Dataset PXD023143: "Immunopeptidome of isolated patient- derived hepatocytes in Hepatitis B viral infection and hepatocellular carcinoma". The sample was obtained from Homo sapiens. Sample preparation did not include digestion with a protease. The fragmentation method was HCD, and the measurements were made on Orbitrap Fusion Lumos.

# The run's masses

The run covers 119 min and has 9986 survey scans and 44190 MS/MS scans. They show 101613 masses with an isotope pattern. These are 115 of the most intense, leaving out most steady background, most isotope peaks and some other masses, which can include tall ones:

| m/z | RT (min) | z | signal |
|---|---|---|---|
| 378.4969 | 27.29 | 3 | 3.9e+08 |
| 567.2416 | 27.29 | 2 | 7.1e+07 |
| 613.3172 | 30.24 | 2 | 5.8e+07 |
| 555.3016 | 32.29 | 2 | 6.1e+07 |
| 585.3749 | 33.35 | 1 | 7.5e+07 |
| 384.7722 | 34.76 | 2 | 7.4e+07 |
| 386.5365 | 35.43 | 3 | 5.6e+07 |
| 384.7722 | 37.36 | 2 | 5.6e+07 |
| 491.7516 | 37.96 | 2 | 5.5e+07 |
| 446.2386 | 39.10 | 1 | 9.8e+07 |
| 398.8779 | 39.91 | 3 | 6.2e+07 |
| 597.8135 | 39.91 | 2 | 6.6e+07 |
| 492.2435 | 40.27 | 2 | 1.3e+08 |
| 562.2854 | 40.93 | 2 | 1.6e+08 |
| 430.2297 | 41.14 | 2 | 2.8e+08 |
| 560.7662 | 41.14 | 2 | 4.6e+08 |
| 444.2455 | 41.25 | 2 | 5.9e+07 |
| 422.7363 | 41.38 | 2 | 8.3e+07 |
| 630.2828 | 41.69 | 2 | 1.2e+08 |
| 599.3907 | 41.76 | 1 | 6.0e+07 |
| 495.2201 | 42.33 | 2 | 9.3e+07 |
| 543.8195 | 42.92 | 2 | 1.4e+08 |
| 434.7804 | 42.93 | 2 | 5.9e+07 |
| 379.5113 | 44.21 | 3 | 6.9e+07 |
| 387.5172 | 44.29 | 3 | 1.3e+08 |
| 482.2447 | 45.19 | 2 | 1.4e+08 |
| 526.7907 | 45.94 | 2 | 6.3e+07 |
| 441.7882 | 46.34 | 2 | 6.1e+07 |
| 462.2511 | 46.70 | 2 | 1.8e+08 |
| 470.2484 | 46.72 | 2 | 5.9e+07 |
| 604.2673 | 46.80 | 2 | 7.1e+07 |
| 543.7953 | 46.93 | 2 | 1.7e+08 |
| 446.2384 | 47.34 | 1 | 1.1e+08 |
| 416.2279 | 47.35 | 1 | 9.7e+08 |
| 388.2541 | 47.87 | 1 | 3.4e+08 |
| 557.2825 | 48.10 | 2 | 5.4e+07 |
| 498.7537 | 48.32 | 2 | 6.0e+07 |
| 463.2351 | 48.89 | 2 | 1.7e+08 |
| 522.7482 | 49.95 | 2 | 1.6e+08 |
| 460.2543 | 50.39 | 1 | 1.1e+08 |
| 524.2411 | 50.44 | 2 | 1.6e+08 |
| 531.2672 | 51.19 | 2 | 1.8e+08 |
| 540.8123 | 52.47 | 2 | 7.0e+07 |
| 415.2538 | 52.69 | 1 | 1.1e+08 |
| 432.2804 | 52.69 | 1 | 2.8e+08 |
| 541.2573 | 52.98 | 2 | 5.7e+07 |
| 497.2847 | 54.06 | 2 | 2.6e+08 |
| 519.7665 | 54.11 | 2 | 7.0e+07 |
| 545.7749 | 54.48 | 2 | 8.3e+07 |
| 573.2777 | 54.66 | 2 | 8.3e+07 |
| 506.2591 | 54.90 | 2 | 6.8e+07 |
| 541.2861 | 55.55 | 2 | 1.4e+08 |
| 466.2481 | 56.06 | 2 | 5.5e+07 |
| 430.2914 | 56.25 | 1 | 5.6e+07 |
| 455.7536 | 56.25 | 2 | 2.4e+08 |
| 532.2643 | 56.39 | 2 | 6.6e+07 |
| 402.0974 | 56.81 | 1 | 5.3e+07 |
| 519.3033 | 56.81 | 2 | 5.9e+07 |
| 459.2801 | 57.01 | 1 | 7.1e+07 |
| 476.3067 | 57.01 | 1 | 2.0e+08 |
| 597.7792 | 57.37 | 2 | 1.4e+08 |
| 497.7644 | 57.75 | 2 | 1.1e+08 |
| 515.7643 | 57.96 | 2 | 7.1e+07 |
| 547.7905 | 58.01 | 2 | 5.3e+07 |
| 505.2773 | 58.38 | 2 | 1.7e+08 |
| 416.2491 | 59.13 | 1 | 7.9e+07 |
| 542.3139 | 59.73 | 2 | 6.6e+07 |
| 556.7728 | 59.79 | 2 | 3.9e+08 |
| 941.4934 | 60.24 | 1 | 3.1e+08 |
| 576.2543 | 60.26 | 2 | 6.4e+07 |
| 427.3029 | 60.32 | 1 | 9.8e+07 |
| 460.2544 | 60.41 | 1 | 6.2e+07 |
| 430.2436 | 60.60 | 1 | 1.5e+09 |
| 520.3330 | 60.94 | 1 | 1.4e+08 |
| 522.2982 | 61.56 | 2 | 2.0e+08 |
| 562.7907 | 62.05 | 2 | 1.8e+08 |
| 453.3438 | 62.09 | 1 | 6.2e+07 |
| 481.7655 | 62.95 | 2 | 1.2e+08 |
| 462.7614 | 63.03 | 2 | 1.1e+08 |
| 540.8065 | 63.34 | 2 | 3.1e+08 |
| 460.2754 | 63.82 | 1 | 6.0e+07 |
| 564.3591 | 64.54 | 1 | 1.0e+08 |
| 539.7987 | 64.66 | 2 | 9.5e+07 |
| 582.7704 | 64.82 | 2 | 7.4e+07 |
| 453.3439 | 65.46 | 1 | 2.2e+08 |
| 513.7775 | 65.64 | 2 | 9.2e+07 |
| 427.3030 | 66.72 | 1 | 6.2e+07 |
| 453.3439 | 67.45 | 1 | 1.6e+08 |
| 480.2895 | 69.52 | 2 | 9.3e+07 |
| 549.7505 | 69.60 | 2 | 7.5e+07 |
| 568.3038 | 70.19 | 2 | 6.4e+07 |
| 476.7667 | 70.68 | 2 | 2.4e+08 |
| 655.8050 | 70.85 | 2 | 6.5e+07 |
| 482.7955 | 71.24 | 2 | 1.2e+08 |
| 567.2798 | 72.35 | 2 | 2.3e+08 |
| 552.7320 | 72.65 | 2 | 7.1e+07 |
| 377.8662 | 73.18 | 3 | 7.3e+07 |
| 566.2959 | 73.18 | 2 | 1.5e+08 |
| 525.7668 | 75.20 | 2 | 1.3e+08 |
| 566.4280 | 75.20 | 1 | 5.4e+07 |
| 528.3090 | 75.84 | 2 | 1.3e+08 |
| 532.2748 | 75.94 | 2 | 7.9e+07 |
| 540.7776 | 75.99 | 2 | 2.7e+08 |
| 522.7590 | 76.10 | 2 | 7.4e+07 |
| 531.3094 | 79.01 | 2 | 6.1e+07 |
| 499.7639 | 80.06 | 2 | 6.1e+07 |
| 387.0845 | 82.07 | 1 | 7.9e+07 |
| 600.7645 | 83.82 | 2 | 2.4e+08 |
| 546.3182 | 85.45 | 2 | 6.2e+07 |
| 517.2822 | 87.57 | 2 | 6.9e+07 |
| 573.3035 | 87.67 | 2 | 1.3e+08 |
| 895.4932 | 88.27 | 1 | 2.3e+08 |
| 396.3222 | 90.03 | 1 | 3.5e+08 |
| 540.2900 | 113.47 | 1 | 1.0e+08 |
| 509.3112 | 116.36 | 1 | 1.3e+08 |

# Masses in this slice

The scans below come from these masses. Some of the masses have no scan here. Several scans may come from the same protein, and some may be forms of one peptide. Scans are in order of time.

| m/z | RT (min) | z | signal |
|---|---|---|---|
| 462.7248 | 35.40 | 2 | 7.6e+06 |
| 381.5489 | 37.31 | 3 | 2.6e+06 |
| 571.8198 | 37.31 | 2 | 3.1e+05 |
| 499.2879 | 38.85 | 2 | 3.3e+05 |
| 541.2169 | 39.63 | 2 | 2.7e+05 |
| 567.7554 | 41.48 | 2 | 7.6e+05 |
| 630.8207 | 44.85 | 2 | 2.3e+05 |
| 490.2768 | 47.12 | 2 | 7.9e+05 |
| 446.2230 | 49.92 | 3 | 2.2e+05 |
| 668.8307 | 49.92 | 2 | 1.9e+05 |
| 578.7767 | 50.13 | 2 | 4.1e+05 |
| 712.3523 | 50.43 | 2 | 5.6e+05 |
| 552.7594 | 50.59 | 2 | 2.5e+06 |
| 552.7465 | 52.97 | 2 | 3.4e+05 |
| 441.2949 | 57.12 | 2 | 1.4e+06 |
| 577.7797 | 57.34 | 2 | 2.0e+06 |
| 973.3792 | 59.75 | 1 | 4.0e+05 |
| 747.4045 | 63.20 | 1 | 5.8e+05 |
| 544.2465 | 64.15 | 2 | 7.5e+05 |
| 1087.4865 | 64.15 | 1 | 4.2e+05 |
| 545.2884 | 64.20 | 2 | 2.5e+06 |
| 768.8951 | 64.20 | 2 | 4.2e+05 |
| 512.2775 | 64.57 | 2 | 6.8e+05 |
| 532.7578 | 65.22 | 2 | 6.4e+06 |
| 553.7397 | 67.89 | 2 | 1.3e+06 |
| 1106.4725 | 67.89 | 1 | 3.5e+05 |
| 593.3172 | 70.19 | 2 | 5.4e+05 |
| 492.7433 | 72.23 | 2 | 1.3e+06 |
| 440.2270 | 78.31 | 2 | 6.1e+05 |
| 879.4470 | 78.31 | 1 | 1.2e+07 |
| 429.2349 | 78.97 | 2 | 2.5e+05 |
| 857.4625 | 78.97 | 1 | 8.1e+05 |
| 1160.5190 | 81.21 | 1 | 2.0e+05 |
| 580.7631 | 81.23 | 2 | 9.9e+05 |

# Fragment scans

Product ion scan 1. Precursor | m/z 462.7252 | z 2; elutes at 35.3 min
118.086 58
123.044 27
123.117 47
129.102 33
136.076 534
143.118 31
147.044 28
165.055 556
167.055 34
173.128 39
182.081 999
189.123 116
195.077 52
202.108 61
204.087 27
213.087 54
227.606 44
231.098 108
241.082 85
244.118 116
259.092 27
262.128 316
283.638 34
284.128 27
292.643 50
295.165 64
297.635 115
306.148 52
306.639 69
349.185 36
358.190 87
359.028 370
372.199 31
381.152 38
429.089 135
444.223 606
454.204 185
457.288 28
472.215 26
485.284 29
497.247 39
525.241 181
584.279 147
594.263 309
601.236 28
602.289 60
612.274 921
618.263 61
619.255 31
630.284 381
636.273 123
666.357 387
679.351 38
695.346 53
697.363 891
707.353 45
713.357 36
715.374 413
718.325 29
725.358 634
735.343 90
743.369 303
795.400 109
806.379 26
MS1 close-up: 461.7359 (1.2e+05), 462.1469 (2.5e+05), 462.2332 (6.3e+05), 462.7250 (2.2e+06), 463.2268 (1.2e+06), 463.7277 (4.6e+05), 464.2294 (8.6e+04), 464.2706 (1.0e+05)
Match: EEGRASIY (90%) or EEGRASLY (10%)
The I/L forms fit the peaks equally well.
From: Flavin-containing monooxygenase 3 (FMO3, P31513) (or a close relative)
Fragment matches (top candidate): 182.081 y(1)+, 612.274 b(6)-H2O+, 725.358 b(7)-H2O+, 444.223 a(4)+, 136.076 imm Y, 715.374 a(7)+, 666.357 y(6)+, 630.284 b(6)+, 743.369 b(7)+, 525.241 b(5)-H2O+, 795.400 y(7)+, 231.098 a(2)+, 241.082 b(2)-H2O+, 306.639 b(6)-H2O++, 295.165 y(2)+, 602.289 a(6)+, 227.606 b(4)-H2O++, 372.199 int. GRAS, 259.092 b(2)+, 472.215 b(4)+
Apparently also in the isolation window: QHDPSAVAV, charge 2, m/z 462.23; its peaks: 118.086 y(1)+, 189.123 y(2)+, 381.152 b(3)+, 636.273 b(6)+, 735.343 b(7)+, 806.379 b(8)+

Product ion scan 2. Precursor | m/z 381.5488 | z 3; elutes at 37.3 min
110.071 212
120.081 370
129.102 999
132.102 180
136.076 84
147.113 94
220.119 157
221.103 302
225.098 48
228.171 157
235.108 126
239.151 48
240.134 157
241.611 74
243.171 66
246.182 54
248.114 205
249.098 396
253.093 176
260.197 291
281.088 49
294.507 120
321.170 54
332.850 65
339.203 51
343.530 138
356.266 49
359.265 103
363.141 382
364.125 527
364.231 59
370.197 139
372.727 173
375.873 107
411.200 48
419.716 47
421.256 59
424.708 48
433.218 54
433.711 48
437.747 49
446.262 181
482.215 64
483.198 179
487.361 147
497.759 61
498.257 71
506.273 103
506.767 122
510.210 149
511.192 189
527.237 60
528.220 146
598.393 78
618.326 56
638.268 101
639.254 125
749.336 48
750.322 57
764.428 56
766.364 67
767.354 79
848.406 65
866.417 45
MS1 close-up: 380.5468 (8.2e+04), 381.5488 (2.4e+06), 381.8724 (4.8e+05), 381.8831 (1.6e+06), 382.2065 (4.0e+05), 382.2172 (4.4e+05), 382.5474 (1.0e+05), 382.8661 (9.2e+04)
Match: QHDFQKVKL (99%)
From: Testis-expressed protein 10 (TEX10, Q9NXF1)
Fragment matches: 364.125 b(3)-NH3+, 249.098 b(2)-NH3+, 363.141 b(3)-H2O+, 120.081 imm F, 260.197 y(2)+, 110.071 imm H, 248.114 b(2)-H2O+, 511.192 b(4)-NH3+, 132.102 y(1)+, 253.093 int. HD, 228.171 int. KV, 510.210 b(4)-H2O+, 487.361 y(4)+, 528.220 b(4)+, 639.254 b(5)-NH3+, 375.873 parent-NH3+++, 359.265 y(3)+, 506.273 b(8)++, 638.268 b(5)-H2O+, 767.354 b(6)-NH3+, 598.393 y(5)-NH3+, 498.257 b(8)-NH3++ iso1, 766.364 b(6)-H2O+, 243.171 y(2)-NH3+, 497.759 b(8)-NH3++, 433.218 b(7)-H2O++, 356.266 int. KVK, 433.711 b(7)-NH3++, 225.098 int. HD-CO, 866.417 b(7)-NH3+

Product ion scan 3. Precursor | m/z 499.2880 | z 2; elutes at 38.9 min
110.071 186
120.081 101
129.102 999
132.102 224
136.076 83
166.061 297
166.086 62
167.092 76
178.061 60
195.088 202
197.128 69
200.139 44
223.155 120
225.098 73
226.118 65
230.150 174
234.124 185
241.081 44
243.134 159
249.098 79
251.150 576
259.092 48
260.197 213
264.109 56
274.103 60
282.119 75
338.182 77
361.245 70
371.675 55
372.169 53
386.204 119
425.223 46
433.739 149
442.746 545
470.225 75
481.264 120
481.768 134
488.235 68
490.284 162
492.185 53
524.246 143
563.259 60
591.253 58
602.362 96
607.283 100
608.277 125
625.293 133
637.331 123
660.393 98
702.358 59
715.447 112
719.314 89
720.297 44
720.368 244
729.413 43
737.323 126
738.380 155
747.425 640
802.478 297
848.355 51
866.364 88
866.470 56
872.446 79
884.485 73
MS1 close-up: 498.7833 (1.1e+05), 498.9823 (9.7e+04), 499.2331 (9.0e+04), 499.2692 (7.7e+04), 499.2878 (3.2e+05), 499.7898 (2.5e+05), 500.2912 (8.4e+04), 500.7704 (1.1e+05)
Match: IHSGELTKI (99%)
From: Spermatogenesis-associated protein 13 (SPATA13, Q96N96)
Fragment matches: 747.425 y(7)+, 251.150 b(2)+, 442.746 y(8)++, 720.368 b(7)-H2O+, 132.102 y(1)+, 260.197 y(2)+, 110.071 imm H, 230.150 int. TK, 490.284 parent-H2O++, 243.134 int. EL, 738.380 b(7)+, 433.739 b(8)++, 524.246 b(5)+, 637.331 b(6)+, 223.155 a(2)+, 660.393 y(6)+, 338.182 b(3)+, 282.119 int. HSG, 225.098 int. HS, 884.485 y(8)+, 361.245 y(3)+, 274.103 int. SGE, 866.470 b(8)+, 264.109 int. HSG-H2O, 425.223 b(8)-NH3++, 729.413 y(7)-H2O+

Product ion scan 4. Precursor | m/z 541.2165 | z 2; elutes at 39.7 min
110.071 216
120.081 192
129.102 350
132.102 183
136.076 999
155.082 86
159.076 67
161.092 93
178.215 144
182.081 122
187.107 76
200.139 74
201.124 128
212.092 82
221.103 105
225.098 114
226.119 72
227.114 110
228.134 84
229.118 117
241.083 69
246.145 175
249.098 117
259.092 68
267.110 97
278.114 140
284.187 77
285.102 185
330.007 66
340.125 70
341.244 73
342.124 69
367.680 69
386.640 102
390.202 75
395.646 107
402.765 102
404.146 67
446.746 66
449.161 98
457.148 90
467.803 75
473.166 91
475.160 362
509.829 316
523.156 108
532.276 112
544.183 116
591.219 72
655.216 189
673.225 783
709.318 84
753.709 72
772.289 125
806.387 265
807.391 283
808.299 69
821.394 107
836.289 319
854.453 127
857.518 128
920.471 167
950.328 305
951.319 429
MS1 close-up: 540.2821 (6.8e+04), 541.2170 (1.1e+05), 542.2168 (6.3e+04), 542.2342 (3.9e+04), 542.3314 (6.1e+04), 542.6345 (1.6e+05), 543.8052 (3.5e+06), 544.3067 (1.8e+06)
Match: M[Oxidation]HGDSEYNI (99%)
From: Calreticulin (CALR, P27797)
Fragment matches: 136.076 imm Y, 673.225 b(6)+, 836.289 b(7)+, 950.328 b(8)+, 110.071 imm H, 655.216 b(6)-H2O+, 285.102 b(2)+, 132.102 y(1)+, 246.145 y(2)+, 772.289 b(7)-CH4SO+, 229.118 y(2)-NH3+, 544.183 b(5)+, 221.103 b(2)-CH4SO+, 457.148 b(4)+, 228.134 y(2)-H2O+, 342.124 b(3)+, 808.299 a(7)+

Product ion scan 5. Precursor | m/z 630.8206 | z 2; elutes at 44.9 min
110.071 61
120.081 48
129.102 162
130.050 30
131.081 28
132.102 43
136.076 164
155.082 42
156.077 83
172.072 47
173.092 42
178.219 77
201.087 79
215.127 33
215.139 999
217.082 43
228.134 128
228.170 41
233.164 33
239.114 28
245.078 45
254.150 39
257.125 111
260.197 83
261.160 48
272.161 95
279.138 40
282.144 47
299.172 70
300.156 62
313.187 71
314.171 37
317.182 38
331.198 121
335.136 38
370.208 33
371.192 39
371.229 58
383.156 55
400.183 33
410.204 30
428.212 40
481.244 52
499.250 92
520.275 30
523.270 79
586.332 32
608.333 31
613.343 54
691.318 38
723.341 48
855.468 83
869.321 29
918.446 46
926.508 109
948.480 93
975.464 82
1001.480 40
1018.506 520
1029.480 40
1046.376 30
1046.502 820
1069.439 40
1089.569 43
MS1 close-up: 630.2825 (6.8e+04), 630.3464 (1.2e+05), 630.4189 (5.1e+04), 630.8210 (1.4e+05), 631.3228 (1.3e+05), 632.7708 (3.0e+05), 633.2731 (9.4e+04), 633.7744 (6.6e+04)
Match: GNYAERVGAGAPV (98%)
From: Histone H2A.J (H2AJ, Q9BTM1) (or a close relative)
Fragment matches: 215.139 y(2)+, 1046.502 b(11)+, 1018.506 a(11)+, 136.076 imm Y, 228.134 int. VGA, 257.125 int. GAGA, 926.508 y(10)+, 855.468 y(9)+, 975.464 b(10)+, 201.087 int. AE, 172.072 b(2)+, 918.446 b(9)+, 1089.569 y(11)+, 173.092 int. AE-CO, 1029.480 b(11)-NH3+, 691.318 b(6)+, 335.136 b(3)+

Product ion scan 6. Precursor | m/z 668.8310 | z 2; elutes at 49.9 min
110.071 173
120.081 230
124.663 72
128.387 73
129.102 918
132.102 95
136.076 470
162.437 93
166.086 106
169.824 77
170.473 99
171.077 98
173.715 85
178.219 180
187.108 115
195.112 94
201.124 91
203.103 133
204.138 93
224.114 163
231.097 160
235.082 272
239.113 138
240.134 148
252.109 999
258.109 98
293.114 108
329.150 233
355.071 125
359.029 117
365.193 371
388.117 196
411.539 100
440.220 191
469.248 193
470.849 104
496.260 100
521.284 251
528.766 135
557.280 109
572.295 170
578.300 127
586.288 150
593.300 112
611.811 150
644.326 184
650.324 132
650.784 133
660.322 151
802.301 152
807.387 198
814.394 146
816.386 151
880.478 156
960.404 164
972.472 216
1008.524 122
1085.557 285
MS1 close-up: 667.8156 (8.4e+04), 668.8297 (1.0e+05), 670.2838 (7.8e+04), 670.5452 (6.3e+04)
Match: NHLGVTEKEYF (99%)
From: Tyrosine-protein phosphatase non-receptor type 3 (PTPN3, P26045)
Fragment matches: 252.109 b(2)+, 136.076 imm Y, 365.193 b(3)+, 1085.557 y(9)+, 235.082 b(2)-NH3+, 521.284 b(5)+, 329.150 y(2)+, 120.081 imm F, 972.472 y(8)+, 110.071 imm H, 224.114 a(2)+, 231.097 int. TE, 660.322 parent-NH3++, 816.386 y(6)+, 586.288 y(4)+, 611.811 y(10)++, 203.103 int. TE-CO, 1008.524 b(9)+, 293.114 int. EY, 166.086 y(1)+, 201.124 int. VT

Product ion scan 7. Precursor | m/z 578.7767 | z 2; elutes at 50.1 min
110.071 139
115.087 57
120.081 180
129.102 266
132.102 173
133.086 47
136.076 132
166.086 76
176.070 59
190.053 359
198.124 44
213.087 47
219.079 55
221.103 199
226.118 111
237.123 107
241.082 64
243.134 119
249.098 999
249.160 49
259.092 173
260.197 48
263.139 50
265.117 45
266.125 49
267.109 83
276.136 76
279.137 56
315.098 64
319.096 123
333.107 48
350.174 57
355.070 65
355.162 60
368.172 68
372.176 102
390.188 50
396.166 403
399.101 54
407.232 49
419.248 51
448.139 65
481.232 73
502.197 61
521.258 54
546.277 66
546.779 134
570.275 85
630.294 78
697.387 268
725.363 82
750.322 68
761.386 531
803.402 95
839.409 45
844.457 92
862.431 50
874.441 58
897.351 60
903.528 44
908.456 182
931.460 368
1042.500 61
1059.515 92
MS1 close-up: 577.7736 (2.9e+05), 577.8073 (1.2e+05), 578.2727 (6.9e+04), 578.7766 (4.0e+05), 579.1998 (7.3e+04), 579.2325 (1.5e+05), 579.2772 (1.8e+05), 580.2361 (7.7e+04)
Match: [Gln->pyro-Glu]-QHFPEQM[Oxidation]KL (99%)
From: TATA box-binding protein-associated factor RNA polymerase I subunit B (TAF1B, Q53T94)
Fragment matches: 249.098 b(2)+, 761.386 y(6)+, 396.166 b(3)+, 697.387 y(6)-CH4SO+, 221.103 a(2)+, 908.456 y(7)+, 120.081 imm F, 132.102 y(1)+, 110.071 imm H, 546.779 parent-CH4SO++, 844.457 y(7)-CH4SO+, 630.294 int. PEQM[Oxidation]K, 750.322 b(6)+, 368.172 a(3)+, 502.197 int. PEQM[Oxidation], 355.162 int. PEQ, 897.351 b(7)+, 407.232 y(3)+, 260.197 y(2)+

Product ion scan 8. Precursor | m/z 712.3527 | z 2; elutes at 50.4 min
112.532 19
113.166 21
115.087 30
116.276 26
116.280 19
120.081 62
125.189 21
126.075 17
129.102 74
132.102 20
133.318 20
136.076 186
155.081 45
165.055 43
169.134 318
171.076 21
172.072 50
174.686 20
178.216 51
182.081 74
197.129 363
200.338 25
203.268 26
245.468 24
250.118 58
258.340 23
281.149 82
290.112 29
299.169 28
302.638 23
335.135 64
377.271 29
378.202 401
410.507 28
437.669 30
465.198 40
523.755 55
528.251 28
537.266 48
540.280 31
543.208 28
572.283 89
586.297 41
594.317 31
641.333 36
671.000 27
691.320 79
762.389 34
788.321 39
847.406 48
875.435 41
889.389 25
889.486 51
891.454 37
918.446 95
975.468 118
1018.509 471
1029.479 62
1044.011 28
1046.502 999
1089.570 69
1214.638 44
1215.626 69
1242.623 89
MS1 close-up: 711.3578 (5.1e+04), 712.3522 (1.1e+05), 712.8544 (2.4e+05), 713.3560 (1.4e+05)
Compared with scan 5, this peptide measures about 163.06 Da heavier. Recurring here: that scan's b(2)+, b(3)+, b(6)+, b(9)+, b(10)+ and b(11)+. Moved by the same mass: that scan's y(2)+ to 378.202 (y(3)+ here), y(10)+ to 1089.570 (y(11)+ here).
Match: GNYAERVGAGAPVY (99%)
From: Histone H2A.J (H2AJ, Q9BTM1) (or a close relative)
Fragment matches: 1046.502 b(11)+, 1018.509 a(11)+, 378.202 y(3)+, 197.129 int. PV, 169.134 int. PV-CO, 136.076 imm Y, 975.468 b(10)+, 918.446 b(9)+, 1242.623 b(13)+, 572.283 b(12)++, 281.149 y(2)+, 691.320 b(6)+, 182.081 y(1)+, 1089.570 y(11)+, 335.135 b(3)+, 1029.479 b(11)-NH3+, 523.755 b(11)++, 889.486 y(9)+, 172.072 b(2)+, 847.406 b(8)+

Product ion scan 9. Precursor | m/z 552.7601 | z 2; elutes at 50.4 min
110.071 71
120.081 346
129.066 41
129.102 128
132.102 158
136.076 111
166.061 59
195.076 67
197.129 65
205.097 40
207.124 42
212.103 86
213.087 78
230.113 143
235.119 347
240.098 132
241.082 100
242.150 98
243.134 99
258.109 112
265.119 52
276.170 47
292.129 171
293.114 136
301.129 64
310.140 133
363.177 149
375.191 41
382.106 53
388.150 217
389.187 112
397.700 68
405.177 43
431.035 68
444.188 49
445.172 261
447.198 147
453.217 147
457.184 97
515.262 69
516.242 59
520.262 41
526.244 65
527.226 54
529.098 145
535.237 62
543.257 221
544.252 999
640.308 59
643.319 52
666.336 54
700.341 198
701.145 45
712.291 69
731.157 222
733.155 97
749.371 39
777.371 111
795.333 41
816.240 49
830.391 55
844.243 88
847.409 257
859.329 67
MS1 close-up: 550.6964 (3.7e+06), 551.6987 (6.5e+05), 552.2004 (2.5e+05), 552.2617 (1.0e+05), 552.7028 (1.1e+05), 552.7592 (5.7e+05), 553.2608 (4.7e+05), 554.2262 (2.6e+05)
Match: QEFGVPHQY (99%)
From: Protein O-GlcNAcase (OGA, O60502)
Fragment matches: 544.252 y(4)+, 235.119 int. PH, 120.081 imm F, 445.172 b(4)-NH3+, 847.409 y(7)+, 543.257 b(5)-H2O+, 388.150 b(3)-NH3+, 700.341 y(6)+, 292.129 y(2)-H2O+, 363.177 int. PHQ, 447.198 y(3)+, 453.217 b(8)-H2O++, 230.113 a(2)+, 293.114 y(2)-NH3+, 310.140 y(2)+, 240.098 b(2)-H2O+, 258.109 b(2)+, 389.187 b(7)-H2O++, 777.371 b(7)-H2O+, 136.076 imm Y, 241.082 b(2)-NH3+, 110.071 imm H, 197.129 int. VP, 526.244 y(4)-H2O+, 640.308 b(6)-H2O+, 527.226 y(4)-NH3+, 643.319 y(5)+, 444.188 b(4)-H2O+, 405.177 b(3)+, 207.124 int. PH-CO, 205.097 int. FG

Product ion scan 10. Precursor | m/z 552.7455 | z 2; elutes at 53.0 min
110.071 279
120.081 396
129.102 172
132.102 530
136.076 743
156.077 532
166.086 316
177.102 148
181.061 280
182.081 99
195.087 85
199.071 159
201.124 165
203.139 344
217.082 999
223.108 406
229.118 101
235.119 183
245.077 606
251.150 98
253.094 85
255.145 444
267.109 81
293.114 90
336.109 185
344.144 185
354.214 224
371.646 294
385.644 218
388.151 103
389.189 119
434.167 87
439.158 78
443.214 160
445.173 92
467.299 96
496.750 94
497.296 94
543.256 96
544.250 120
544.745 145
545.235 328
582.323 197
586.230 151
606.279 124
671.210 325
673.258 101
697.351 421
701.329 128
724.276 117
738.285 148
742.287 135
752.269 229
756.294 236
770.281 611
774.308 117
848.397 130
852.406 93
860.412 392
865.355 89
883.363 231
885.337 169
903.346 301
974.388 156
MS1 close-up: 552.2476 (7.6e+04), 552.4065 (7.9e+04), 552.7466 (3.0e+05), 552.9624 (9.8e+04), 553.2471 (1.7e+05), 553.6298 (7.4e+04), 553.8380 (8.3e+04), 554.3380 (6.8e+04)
Match: DEYDDIVVH (99%)
From: NF-kappa-B inhibitor beta (NFKBIB, Q15653)
Fragment matches: 217.082 a(2)+, 136.076 imm Y, 245.077 b(2)+, 156.077 y(1)+, 255.145 y(2)+, 697.351 y(6)+, 860.412 y(7)+, 110.071 imm H, 354.214 y(3)+, 582.323 y(5)+, 344.144 int. DDI, 443.214 int. DDIV, 467.299 y(4)+

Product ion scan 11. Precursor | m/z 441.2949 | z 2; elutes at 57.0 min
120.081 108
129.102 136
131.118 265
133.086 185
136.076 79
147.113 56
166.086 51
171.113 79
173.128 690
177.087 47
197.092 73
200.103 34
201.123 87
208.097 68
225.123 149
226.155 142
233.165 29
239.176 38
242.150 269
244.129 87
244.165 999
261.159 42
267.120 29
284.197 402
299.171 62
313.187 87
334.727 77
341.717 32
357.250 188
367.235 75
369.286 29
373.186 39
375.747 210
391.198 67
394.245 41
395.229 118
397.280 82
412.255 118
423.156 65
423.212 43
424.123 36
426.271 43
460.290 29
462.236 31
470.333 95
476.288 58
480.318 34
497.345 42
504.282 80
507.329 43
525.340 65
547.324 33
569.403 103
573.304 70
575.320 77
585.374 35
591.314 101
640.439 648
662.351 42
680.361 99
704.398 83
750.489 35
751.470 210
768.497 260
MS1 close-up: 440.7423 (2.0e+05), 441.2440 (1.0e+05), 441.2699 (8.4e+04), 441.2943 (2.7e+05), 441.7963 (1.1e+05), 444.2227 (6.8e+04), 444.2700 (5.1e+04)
Match: IQAVLLPK (99%)
From: Histone H2A.J (H2AJ, Q9BTM1) (or a close relative)
Fragment matches: 244.165 y(2)+, 640.439 y(6)+, 284.197 int. AVL, 242.150 b(2)+, 768.497 y(7)+, 751.470 y(7)-NH3+, 357.250 y(3)+, 225.123 b(2)-NH3+, 226.155 y(2)-H2O+, 129.102 y(1)-H2O+, 412.255 b(4)+, 395.229 b(4)-NH3+, 569.403 y(5)+, 470.333 y(4)+, 313.187 b(3)+, 397.280 int. AVLL, 171.113 int. AV, 525.340 b(5)+, 299.171 int. QAV, 147.113 y(1)+, 507.329 b(5)-H2O+, 497.345 a(5)+, 394.245 b(4)-H2O+, 200.103 int. QA

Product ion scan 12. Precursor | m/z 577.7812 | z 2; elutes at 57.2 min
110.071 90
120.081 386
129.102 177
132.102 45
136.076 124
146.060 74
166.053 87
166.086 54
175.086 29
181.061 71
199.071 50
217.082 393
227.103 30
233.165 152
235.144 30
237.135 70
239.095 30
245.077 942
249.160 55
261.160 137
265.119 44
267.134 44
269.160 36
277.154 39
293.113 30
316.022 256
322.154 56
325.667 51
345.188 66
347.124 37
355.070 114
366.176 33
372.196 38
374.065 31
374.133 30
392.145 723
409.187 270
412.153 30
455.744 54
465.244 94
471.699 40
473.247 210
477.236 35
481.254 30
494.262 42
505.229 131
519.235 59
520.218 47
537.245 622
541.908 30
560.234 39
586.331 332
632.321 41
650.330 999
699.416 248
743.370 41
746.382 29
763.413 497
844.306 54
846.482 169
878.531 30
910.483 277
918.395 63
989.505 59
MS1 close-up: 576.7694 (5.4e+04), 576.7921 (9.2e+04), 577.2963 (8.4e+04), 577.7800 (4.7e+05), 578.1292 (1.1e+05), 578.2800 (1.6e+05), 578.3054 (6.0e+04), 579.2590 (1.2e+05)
Match: DEFLLQSRM[Oxidation] (99%)
From: F-box only protein 38 (FBXO38, Q6PIJ6)
Fragment matches: 650.330 y(5)+, 245.077 b(2)+, 392.145 b(3)+, 537.245 y(4)+, 763.413 y(6)+, 217.082 a(2)+, 120.081 imm F, 586.331 y(5)-CH4SO+, 910.483 y(7)+, 409.187 y(3)+, 699.416 y(6)-CH4SO+, 473.247 y(4)-CH4SO+, 846.482 y(7)-CH4SO+, 233.165 int. FL-CO, 261.160 int. FL, 505.229 b(4)+, 166.053 y(1)+, 345.188 y(3)-CH4SO+, 989.505 b(8)+, 519.235 y(4)-H2O+, 322.154 y(2)+, 455.744 y(7)++, 325.667 y(5)++, 520.218 y(4)-NH3+, 632.321 y(5)-H2O+, 372.196 int. QSR, 477.236 a(4)+, 374.133 b(3)-H2O+

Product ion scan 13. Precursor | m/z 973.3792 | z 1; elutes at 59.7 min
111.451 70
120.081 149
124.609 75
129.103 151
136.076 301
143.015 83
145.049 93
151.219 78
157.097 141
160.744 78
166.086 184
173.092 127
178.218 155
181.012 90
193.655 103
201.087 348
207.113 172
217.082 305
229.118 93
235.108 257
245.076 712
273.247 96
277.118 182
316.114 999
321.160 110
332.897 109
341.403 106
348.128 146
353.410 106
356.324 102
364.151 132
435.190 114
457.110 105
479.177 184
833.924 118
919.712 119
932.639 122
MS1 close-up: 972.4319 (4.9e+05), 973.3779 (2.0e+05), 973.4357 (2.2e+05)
Match: DEAYAEEF (95%)
From: Calreticulin (CALR, P27797)
Fragment matches: 316.114 b(3)+, 245.076 b(2)+, 201.087 int. EA, 217.082 a(2)+, 136.076 imm Y, 235.108 int. AY, 166.086 y(1)+, 479.177 b(4)+, 277.118 y(2)-H2O+, 207.113 int. AY-CO, 120.081 imm F, 364.151 int. EAY, 173.092 int. EA-CO, 435.190 int. EAYA

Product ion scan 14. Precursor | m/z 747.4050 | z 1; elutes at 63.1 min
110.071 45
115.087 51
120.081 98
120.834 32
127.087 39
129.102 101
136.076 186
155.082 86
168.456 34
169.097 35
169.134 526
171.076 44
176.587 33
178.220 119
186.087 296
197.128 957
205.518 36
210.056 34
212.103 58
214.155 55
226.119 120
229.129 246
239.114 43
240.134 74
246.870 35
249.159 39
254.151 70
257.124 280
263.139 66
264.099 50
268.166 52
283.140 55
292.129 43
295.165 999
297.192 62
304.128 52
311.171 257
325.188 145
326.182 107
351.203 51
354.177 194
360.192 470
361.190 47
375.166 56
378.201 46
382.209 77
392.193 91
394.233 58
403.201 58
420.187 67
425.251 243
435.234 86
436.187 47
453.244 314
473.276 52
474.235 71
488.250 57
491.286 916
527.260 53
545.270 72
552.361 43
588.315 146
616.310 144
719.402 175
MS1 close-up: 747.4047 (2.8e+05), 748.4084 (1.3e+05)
Match: GAGAPVYL (98%)
From: Histone H2A.J (H2AJ, Q9BTM1) (or a close relative)
Fragment matches: 295.165 y(2)+, 491.286 y(4)+, 360.192 int. PVY, 453.244 b(6)+, 186.087 b(3)+, 257.124 b(4)+, 229.129 a(4)+, 425.251 a(6)+, 354.177 b(5)+, 136.076 imm Y, 588.315 a(7)+, 325.188 int. GAPV, 616.310 b(7)+, 226.119 int. GAP, 326.182 a(5)+, 435.234 b(6)-H2O+, 394.233 y(3)+, 268.166 int. APV, 473.276 y(4)-H2O+, 239.114 b(4)-H2O+

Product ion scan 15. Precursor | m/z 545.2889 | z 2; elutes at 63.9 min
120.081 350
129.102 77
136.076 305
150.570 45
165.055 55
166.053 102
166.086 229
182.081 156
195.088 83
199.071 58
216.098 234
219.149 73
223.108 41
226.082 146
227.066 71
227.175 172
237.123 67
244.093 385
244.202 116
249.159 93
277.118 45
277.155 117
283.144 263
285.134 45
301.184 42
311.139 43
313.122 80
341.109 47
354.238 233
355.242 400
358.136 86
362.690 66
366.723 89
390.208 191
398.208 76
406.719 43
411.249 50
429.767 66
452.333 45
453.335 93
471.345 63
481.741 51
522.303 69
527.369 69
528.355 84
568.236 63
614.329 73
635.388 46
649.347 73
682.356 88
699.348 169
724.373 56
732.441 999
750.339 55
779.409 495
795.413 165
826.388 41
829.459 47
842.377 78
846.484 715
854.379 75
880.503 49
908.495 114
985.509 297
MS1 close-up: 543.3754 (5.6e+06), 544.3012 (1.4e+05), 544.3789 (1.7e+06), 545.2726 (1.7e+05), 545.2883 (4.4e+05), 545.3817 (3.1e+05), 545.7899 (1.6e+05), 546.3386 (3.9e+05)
Match: NENPLRALY (99%)
From: Serine/threonine-protein kinase PAK 2 (PAK2, Q13177) (or a close relative)
Fragment matches: 732.441 y(6)+, 846.484 y(7)+, 244.093 b(2)+, 136.076 imm Y, 216.098 a(2)+, 795.413 b(7)+, 182.081 y(1)+, 226.082 b(2)-H2O+, 277.155 y(2)-H2O+, 908.495 b(8)+, 366.723 y(6)++, 358.136 b(3)+, 398.208 b(7)++, 227.066 b(2)-NH3+, 522.303 y(4)+, 362.690 b(6)++, 724.373 b(6)+, 880.503 a(8)+, 341.109 b(3)-NH3+, 829.459 y(7)-NH3+, 635.388 y(5)+

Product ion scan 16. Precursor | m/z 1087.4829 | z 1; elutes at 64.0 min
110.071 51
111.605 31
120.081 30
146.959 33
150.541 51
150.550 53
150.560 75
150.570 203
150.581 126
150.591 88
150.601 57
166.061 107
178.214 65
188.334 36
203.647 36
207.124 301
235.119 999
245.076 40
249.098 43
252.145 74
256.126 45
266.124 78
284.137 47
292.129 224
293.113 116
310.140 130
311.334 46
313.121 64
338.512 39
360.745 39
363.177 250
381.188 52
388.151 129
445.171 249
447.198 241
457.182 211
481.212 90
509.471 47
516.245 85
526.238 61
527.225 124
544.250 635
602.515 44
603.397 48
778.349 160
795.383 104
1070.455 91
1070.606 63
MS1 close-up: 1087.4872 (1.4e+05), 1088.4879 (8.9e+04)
Relative to scan 9, the neutral mass is about 17.03 Da lighter. Shared peaks include that scan's y(2)+ and y(3)+. Moved by the same mass: scan 9's b(3)+ to 388.151.
Match: [Gln->pyro-Glu]-QEFGVPHQY (99%)
From: Protein O-GlcNAcase (OGA, O60502)
Fragment matches: 363.177 int. PHQ, 445.171 b(4)+, 447.198 y(3)+, 292.129 y(2)-H2O+, 778.349 b(7)+, 310.140 y(2)+, 388.151 b(3)+, 527.225 y(4)-NH3+, 1070.455 parent-NH3+, 526.238 y(4)-H2O+, 110.071 imm H, 120.081 imm F

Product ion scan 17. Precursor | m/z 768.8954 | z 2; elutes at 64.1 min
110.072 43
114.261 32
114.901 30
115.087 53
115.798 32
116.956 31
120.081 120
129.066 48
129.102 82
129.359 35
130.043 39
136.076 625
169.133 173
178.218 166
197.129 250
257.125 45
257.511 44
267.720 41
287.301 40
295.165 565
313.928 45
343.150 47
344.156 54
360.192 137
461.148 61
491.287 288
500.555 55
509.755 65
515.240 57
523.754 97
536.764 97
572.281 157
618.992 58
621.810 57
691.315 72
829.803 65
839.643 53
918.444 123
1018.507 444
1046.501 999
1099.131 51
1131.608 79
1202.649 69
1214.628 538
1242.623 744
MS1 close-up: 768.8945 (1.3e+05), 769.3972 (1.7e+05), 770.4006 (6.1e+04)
Against scan 8, this peptide measures about 113.09 Da heavier. Recurring here: that scan's b(6)+, b(9)+, b(11)+, b(11)++, b(12)++ and b(13)+. Shifted by that mass: that scan's y(1)+ to 295.165 (y(2)+ here), y(3)+ to 491.287 (y(4)+ here), y(11)+ to 1202.649 (y(12)+ here).
Match: GNYAERVGAGAPVYL (99%)
From: Histone H2A.J (H2AJ, Q9BTM1) (or a close relative)
Fragment matches: 1046.501 b(11)+, 1242.623 b(13)+, 136.076 imm Y, 295.165 y(2)+, 1214.628 a(13)+, 1018.507 a(11)+, 491.287 y(4)+, 197.129 int. PV, 169.133 int. PV-CO, 572.281 b(12)++, 360.192 int. PVY, 918.444 b(9)+, 523.754 b(11)++, 1131.608 y(11)+, 691.315 b(6)+, 1202.649 y(12)+, 515.240 b(11)-NH3++, 621.810 b(13)++, 129.066 int. GA, 257.125 int. GAGA

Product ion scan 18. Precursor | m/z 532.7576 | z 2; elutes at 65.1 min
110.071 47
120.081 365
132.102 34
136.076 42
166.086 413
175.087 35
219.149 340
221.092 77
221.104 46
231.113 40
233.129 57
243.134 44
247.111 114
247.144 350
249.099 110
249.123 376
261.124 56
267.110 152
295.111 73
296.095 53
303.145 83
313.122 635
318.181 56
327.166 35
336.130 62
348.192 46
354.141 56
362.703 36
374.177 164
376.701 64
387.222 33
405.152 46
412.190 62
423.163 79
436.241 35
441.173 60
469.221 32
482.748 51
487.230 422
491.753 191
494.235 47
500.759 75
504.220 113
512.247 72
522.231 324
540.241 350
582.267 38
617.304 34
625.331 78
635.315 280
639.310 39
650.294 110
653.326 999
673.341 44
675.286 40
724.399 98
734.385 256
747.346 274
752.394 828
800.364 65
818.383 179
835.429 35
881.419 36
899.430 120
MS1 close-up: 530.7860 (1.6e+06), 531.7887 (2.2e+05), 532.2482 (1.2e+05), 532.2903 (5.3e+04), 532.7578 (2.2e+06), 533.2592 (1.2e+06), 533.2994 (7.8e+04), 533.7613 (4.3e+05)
Match: EHSSVLVM[Oxidation]F (99%)
From: Protein disulfide-isomerase A5 (PDIA5, Q14554)
Fragment matches: 653.326 b(6)+, 752.394 b(7)+, 313.122 y(2)+, 166.086 y(1)+, 249.123 y(2)-CH4SO+, 120.081 imm F, 540.241 b(5)+, 522.231 b(5)-H2O+, 635.315 b(6)-H2O+, 734.385 b(7)-H2O+, 267.110 b(2)+, 899.430 b(8)+, 247.111 int. VM[Oxidation], 249.099 b(2)-H2O+, 724.399 a(7)+, 423.163 b(4)-H2O+, 625.331 a(6)+, 221.092 b(4)++, 500.759 parent-CH4SO++, 295.111 y(2)-H2O+, 512.247 a(5)+, 376.701 b(7)++, 412.190 y(3)+, 336.130 b(3)-H2O+, 441.173 b(4)+, 354.141 b(3)+, 110.071 imm H, 348.192 y(3)-CH4SO+, 881.419 b(8)-H2O+, 835.429 b(8)-CH4SO+, 327.166 b(6)++, 387.222 int. SSVL

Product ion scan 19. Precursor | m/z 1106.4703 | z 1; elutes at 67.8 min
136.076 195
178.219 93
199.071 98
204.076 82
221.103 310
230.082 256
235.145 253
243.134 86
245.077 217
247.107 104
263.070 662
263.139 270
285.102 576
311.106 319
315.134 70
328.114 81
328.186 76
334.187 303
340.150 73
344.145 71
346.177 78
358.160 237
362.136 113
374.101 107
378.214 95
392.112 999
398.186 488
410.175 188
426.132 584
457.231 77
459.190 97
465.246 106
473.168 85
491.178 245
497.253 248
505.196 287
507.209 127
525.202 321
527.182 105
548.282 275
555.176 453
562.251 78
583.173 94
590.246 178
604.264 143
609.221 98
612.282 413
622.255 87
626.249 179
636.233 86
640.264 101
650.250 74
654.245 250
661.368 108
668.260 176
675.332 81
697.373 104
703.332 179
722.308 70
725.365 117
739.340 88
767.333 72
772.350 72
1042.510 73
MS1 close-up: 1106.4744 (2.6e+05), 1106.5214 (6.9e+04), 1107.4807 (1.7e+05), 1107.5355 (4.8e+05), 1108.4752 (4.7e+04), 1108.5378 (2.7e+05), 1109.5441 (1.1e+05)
Match: VYM[Oxidation]DELSSF (90%)
From: Flavin-containing monooxygenase 3 (FMO3, P31513)
Fragment matches: 525.202 b(4)+, 263.139 b(2)+, 235.145 a(2)+, 654.245 b(5)+, 136.076 imm Y, 410.175 b(3)+, 626.249 a(5)+, 703.332 b(6)-CH4SO+, 590.246 b(5)-CH4SO+, 636.233 b(5)-H2O+, 346.177 b(3)-CH4SO+, 340.150 y(3)+, 767.333 b(6)+

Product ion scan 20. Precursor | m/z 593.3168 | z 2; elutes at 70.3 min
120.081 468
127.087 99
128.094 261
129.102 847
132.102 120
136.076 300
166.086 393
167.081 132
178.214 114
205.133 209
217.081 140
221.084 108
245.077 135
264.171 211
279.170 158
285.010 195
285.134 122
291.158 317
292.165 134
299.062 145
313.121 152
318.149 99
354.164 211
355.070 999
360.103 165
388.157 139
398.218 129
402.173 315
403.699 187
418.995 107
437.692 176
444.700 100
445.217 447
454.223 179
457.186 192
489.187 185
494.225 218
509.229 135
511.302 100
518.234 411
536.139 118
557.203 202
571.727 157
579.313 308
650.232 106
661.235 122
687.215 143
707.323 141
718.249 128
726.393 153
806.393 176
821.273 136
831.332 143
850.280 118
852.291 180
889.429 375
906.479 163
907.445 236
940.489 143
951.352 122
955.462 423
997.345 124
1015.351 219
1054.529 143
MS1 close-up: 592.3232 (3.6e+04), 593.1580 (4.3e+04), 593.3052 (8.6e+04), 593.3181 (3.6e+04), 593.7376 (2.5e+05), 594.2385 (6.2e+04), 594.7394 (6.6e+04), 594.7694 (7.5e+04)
Match: FHILSGQGDVL (90%)
From: Nucleolar complex protein 3 homolog (NOC3L, Q8WTT2)
Fragment matches: 120.081 imm F, 955.462 b(9)+, 1054.529 b(10)+, 398.218 b(3)+, 285.134 b(2)+, 132.102 y(1)+, 511.302 b(4)+

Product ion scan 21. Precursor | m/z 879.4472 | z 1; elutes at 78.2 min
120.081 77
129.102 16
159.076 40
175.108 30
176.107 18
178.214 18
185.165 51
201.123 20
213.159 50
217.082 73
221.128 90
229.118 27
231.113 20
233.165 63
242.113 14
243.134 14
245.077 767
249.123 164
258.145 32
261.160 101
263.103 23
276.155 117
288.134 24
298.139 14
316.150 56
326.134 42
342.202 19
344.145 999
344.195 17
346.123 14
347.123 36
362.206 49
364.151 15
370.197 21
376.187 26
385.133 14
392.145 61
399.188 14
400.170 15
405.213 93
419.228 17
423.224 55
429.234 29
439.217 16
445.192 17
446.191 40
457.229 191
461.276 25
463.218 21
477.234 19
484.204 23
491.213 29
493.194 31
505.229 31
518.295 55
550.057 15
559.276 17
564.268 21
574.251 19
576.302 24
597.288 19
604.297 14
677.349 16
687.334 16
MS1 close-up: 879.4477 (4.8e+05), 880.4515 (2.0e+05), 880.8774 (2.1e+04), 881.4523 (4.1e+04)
Match: DEVLFTGV (99%)
From: Sorting nexin-5 (SNX5, Q9Y5X3)
Fragment matches: 344.145 b(3)+, 245.077 b(2)+, 457.229 b(4)+, 249.123 int. FT, 276.155 y(3)+, 261.160 int. LF, 405.213 y(4)-H2O+, 221.128 int. FT-CO, 120.081 imm F, 217.082 a(2)+, 233.165 int. LF-CO, 316.150 a(3)+, 518.295 y(5)-H2O+, 423.224 y(4)+, 185.165 int. VL-CO, 213.159 int. VL, 362.206 int. LFT, 159.076 int. TG, 258.145 y(3)-H2O+, 175.108 y(2)+, 429.234 a(4)+, 229.118 int. EV, 461.276 int. VLFT, 576.302 a(5)+, 231.113 int. FT-H2O, 201.123 int. EV-CO, 342.202 int. EVL, 344.195 int. LFT-H2O, 419.228 int. LFTG, 439.217 b(4)-H2O+, 687.334 b(6)-H2O+, 604.297 b(5)+

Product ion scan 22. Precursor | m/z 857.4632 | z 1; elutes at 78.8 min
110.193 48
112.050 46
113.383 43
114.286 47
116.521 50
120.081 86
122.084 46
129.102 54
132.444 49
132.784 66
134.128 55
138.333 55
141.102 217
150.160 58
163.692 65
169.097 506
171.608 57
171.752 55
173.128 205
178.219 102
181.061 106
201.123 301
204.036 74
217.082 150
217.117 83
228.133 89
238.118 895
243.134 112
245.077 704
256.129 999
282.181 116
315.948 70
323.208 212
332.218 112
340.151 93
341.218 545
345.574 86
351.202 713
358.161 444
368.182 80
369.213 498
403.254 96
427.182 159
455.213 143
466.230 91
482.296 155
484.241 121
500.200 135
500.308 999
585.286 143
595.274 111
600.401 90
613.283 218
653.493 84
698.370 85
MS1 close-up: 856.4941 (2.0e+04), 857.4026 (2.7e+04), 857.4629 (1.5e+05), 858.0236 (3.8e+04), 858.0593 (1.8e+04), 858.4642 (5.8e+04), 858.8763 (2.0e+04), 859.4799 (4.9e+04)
Match: DELPASIL (99%)
From: Flavin-containing monooxygenase 3 (FMO3, P31513)
Fragment matches: 256.129 int. PAS, 500.308 y(5)+, 238.118 int. PAS-H2O, 245.077 b(2)+, 369.213 int. LPAS, 358.161 b(3)+, 613.283 b(6)+, 482.296 y(5)-H2O+, 217.082 a(2)+, 585.286 a(6)+, 455.213 b(4)+, 282.181 int. LPA, 332.218 y(3)+, 595.274 b(6)-H2O+, 403.254 y(4)+

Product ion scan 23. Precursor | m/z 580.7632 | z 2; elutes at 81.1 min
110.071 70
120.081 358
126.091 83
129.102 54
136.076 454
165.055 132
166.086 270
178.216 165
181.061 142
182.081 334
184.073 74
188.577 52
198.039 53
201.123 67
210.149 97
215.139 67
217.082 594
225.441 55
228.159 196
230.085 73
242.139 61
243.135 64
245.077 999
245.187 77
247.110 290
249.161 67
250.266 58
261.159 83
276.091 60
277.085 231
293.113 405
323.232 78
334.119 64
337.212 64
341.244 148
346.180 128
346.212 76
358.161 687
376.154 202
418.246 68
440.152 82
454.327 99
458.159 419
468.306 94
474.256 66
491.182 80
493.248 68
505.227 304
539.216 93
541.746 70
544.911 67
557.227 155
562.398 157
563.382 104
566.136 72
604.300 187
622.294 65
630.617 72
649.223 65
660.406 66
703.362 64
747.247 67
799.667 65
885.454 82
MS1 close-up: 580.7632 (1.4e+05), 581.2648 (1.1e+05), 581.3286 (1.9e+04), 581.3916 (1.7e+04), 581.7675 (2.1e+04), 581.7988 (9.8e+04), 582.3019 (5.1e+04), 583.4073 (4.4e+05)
Match: DELFVVM[Oxidation]EY (99%)
From: Serine/threonine-protein kinase PAK 2 (PAK2, Q13177)
Fragment matches: 245.077 b(2)+, 358.161 b(3)+, 217.082 a(2)+, 136.076 imm Y, 458.159 y(3)+, 293.113 y(2)-H2O+, 120.081 imm F, 182.081 y(1)+, 505.227 b(4)+, 247.110 int. VM[Oxidation], 277.085 int. M[Oxidation]E, 376.154 int. VM[Oxidation]E, 604.300 b(5)+, 557.227 y(4)+, 346.180 int. VVM[Oxidation], 539.216 y(4)-H2O+, 261.159 int. LF, 440.152 y(3)-H2O+, 346.212 int. FVV, 493.248 int. FVVM[Oxidation], 215.139 int. EL-CO, 703.362 b(6)+, 243.135 int. EL

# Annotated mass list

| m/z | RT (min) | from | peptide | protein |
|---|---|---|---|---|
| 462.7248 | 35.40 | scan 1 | EEGRASIY | FMO3 (or a close relative) |
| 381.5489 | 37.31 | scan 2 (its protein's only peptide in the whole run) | QHDFQKVKL | TEX10 (rests on one peptide) |
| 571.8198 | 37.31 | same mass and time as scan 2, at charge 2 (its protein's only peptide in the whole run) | QHDFQKVKL | TEX10 (rests on one peptide) |
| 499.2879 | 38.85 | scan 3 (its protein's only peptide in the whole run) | IHSGELTKI | SPATA13 (rests on one peptide) |
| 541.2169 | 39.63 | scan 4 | M[Oxidation]HGDSEYNI | CALR |
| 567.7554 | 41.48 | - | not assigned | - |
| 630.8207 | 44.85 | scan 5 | GNYAERVGAGAPV | H2AJ (or a close relative) |
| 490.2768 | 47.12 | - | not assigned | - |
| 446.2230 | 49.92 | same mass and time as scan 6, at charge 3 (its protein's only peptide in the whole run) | NHLGVTEKEYF | PTPN3 (rests on one peptide) |
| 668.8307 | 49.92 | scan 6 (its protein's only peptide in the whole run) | NHLGVTEKEYF | PTPN3 (rests on one peptide) |
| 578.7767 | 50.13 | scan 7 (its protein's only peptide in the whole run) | [Gln->pyro-Glu]-QHFPEQM[Oxidation]KL | TAF1B (rests on one peptide) |
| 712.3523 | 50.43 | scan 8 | GNYAERVGAGAPVY | H2AJ (or a close relative) |
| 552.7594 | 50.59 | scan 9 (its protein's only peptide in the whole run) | QEFGVPHQY | OGA (rests on one peptide) |
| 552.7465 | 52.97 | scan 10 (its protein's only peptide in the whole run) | DEYDDIVVH | NFKBIB (rests on one peptide) |
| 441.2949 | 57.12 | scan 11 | IQAVLLPK | H2AJ (or a close relative) |
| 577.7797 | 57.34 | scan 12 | DEFLLQSRM[Oxidation] | FBXO38 |
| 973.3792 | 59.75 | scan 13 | DEAYAEEF | CALR |
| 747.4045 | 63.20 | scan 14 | GAGAPVYL | H2AJ (or a close relative) |
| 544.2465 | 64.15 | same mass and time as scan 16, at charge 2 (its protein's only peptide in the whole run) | [Gln->pyro-Glu]-QEFGVPHQY | OGA (rests on one peptide) |
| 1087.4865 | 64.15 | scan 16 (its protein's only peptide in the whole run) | [Gln->pyro-Glu]-QEFGVPHQY | OGA (rests on one peptide) |
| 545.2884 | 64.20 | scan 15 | NENPLRALY | PAK2 (or a close relative) |
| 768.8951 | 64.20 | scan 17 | GNYAERVGAGAPVYL | H2AJ (or a close relative) |
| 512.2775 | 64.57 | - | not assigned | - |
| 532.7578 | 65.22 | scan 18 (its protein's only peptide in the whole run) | EHSSVLVM[Oxidation]F | PDIA5 (rests on one peptide) |
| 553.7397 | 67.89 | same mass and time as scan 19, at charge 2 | VYM[Oxidation]DELSSF | FMO3 |
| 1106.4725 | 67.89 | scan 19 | VYM[Oxidation]DELSSF | FMO3 |
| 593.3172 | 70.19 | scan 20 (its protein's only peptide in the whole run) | FHILSGQGDVL | NOC3L (rests on one peptide) |
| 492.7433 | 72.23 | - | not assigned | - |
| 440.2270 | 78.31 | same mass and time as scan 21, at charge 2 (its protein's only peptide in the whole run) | DEVLFTGV | SNX5 (rests on one peptide) |
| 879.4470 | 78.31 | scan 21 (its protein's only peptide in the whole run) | DEVLFTGV | SNX5 (rests on one peptide) |
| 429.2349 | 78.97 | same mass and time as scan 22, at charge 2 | DELPASIL | FMO3 |
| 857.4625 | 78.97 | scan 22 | DELPASIL | FMO3 |
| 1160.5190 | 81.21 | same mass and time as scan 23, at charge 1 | DELFVVM[Oxidation]EY | PAK2 |
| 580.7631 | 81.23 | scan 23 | DELFVVM[Oxidation]EY | PAK2 |

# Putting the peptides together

- Scans 1, 19 and 22: 3 peptides of Flavin-containing monooxygenase 3 (FMO3, P31513). These scans cover residues 48-55, 286-293 and 432-440 of its 532 residues. 1 of the peptides could also come from a close relative.
- Scans 4 and 13: 2 peptides of Calreticulin (CALR, P27797). These scans cover residues 122-130 and 335-342 of its 417 residues.
- Scans 5, 8, 11, 14 and 17: 5 peptides of Histone H2A.J (H2AJ, Q9BTM1). These scans cover residues 38-52 and 112-119 of its 129 residues. Each could also come from a close relative.
- Scans 15 and 23: 2 peptides of Serine/threonine-protein kinase PAK 2 (PAK2, Q13177). These scans cover residues 317-325 and 445-453 of its 524 residues. 1 of the peptides could also come from a close relative.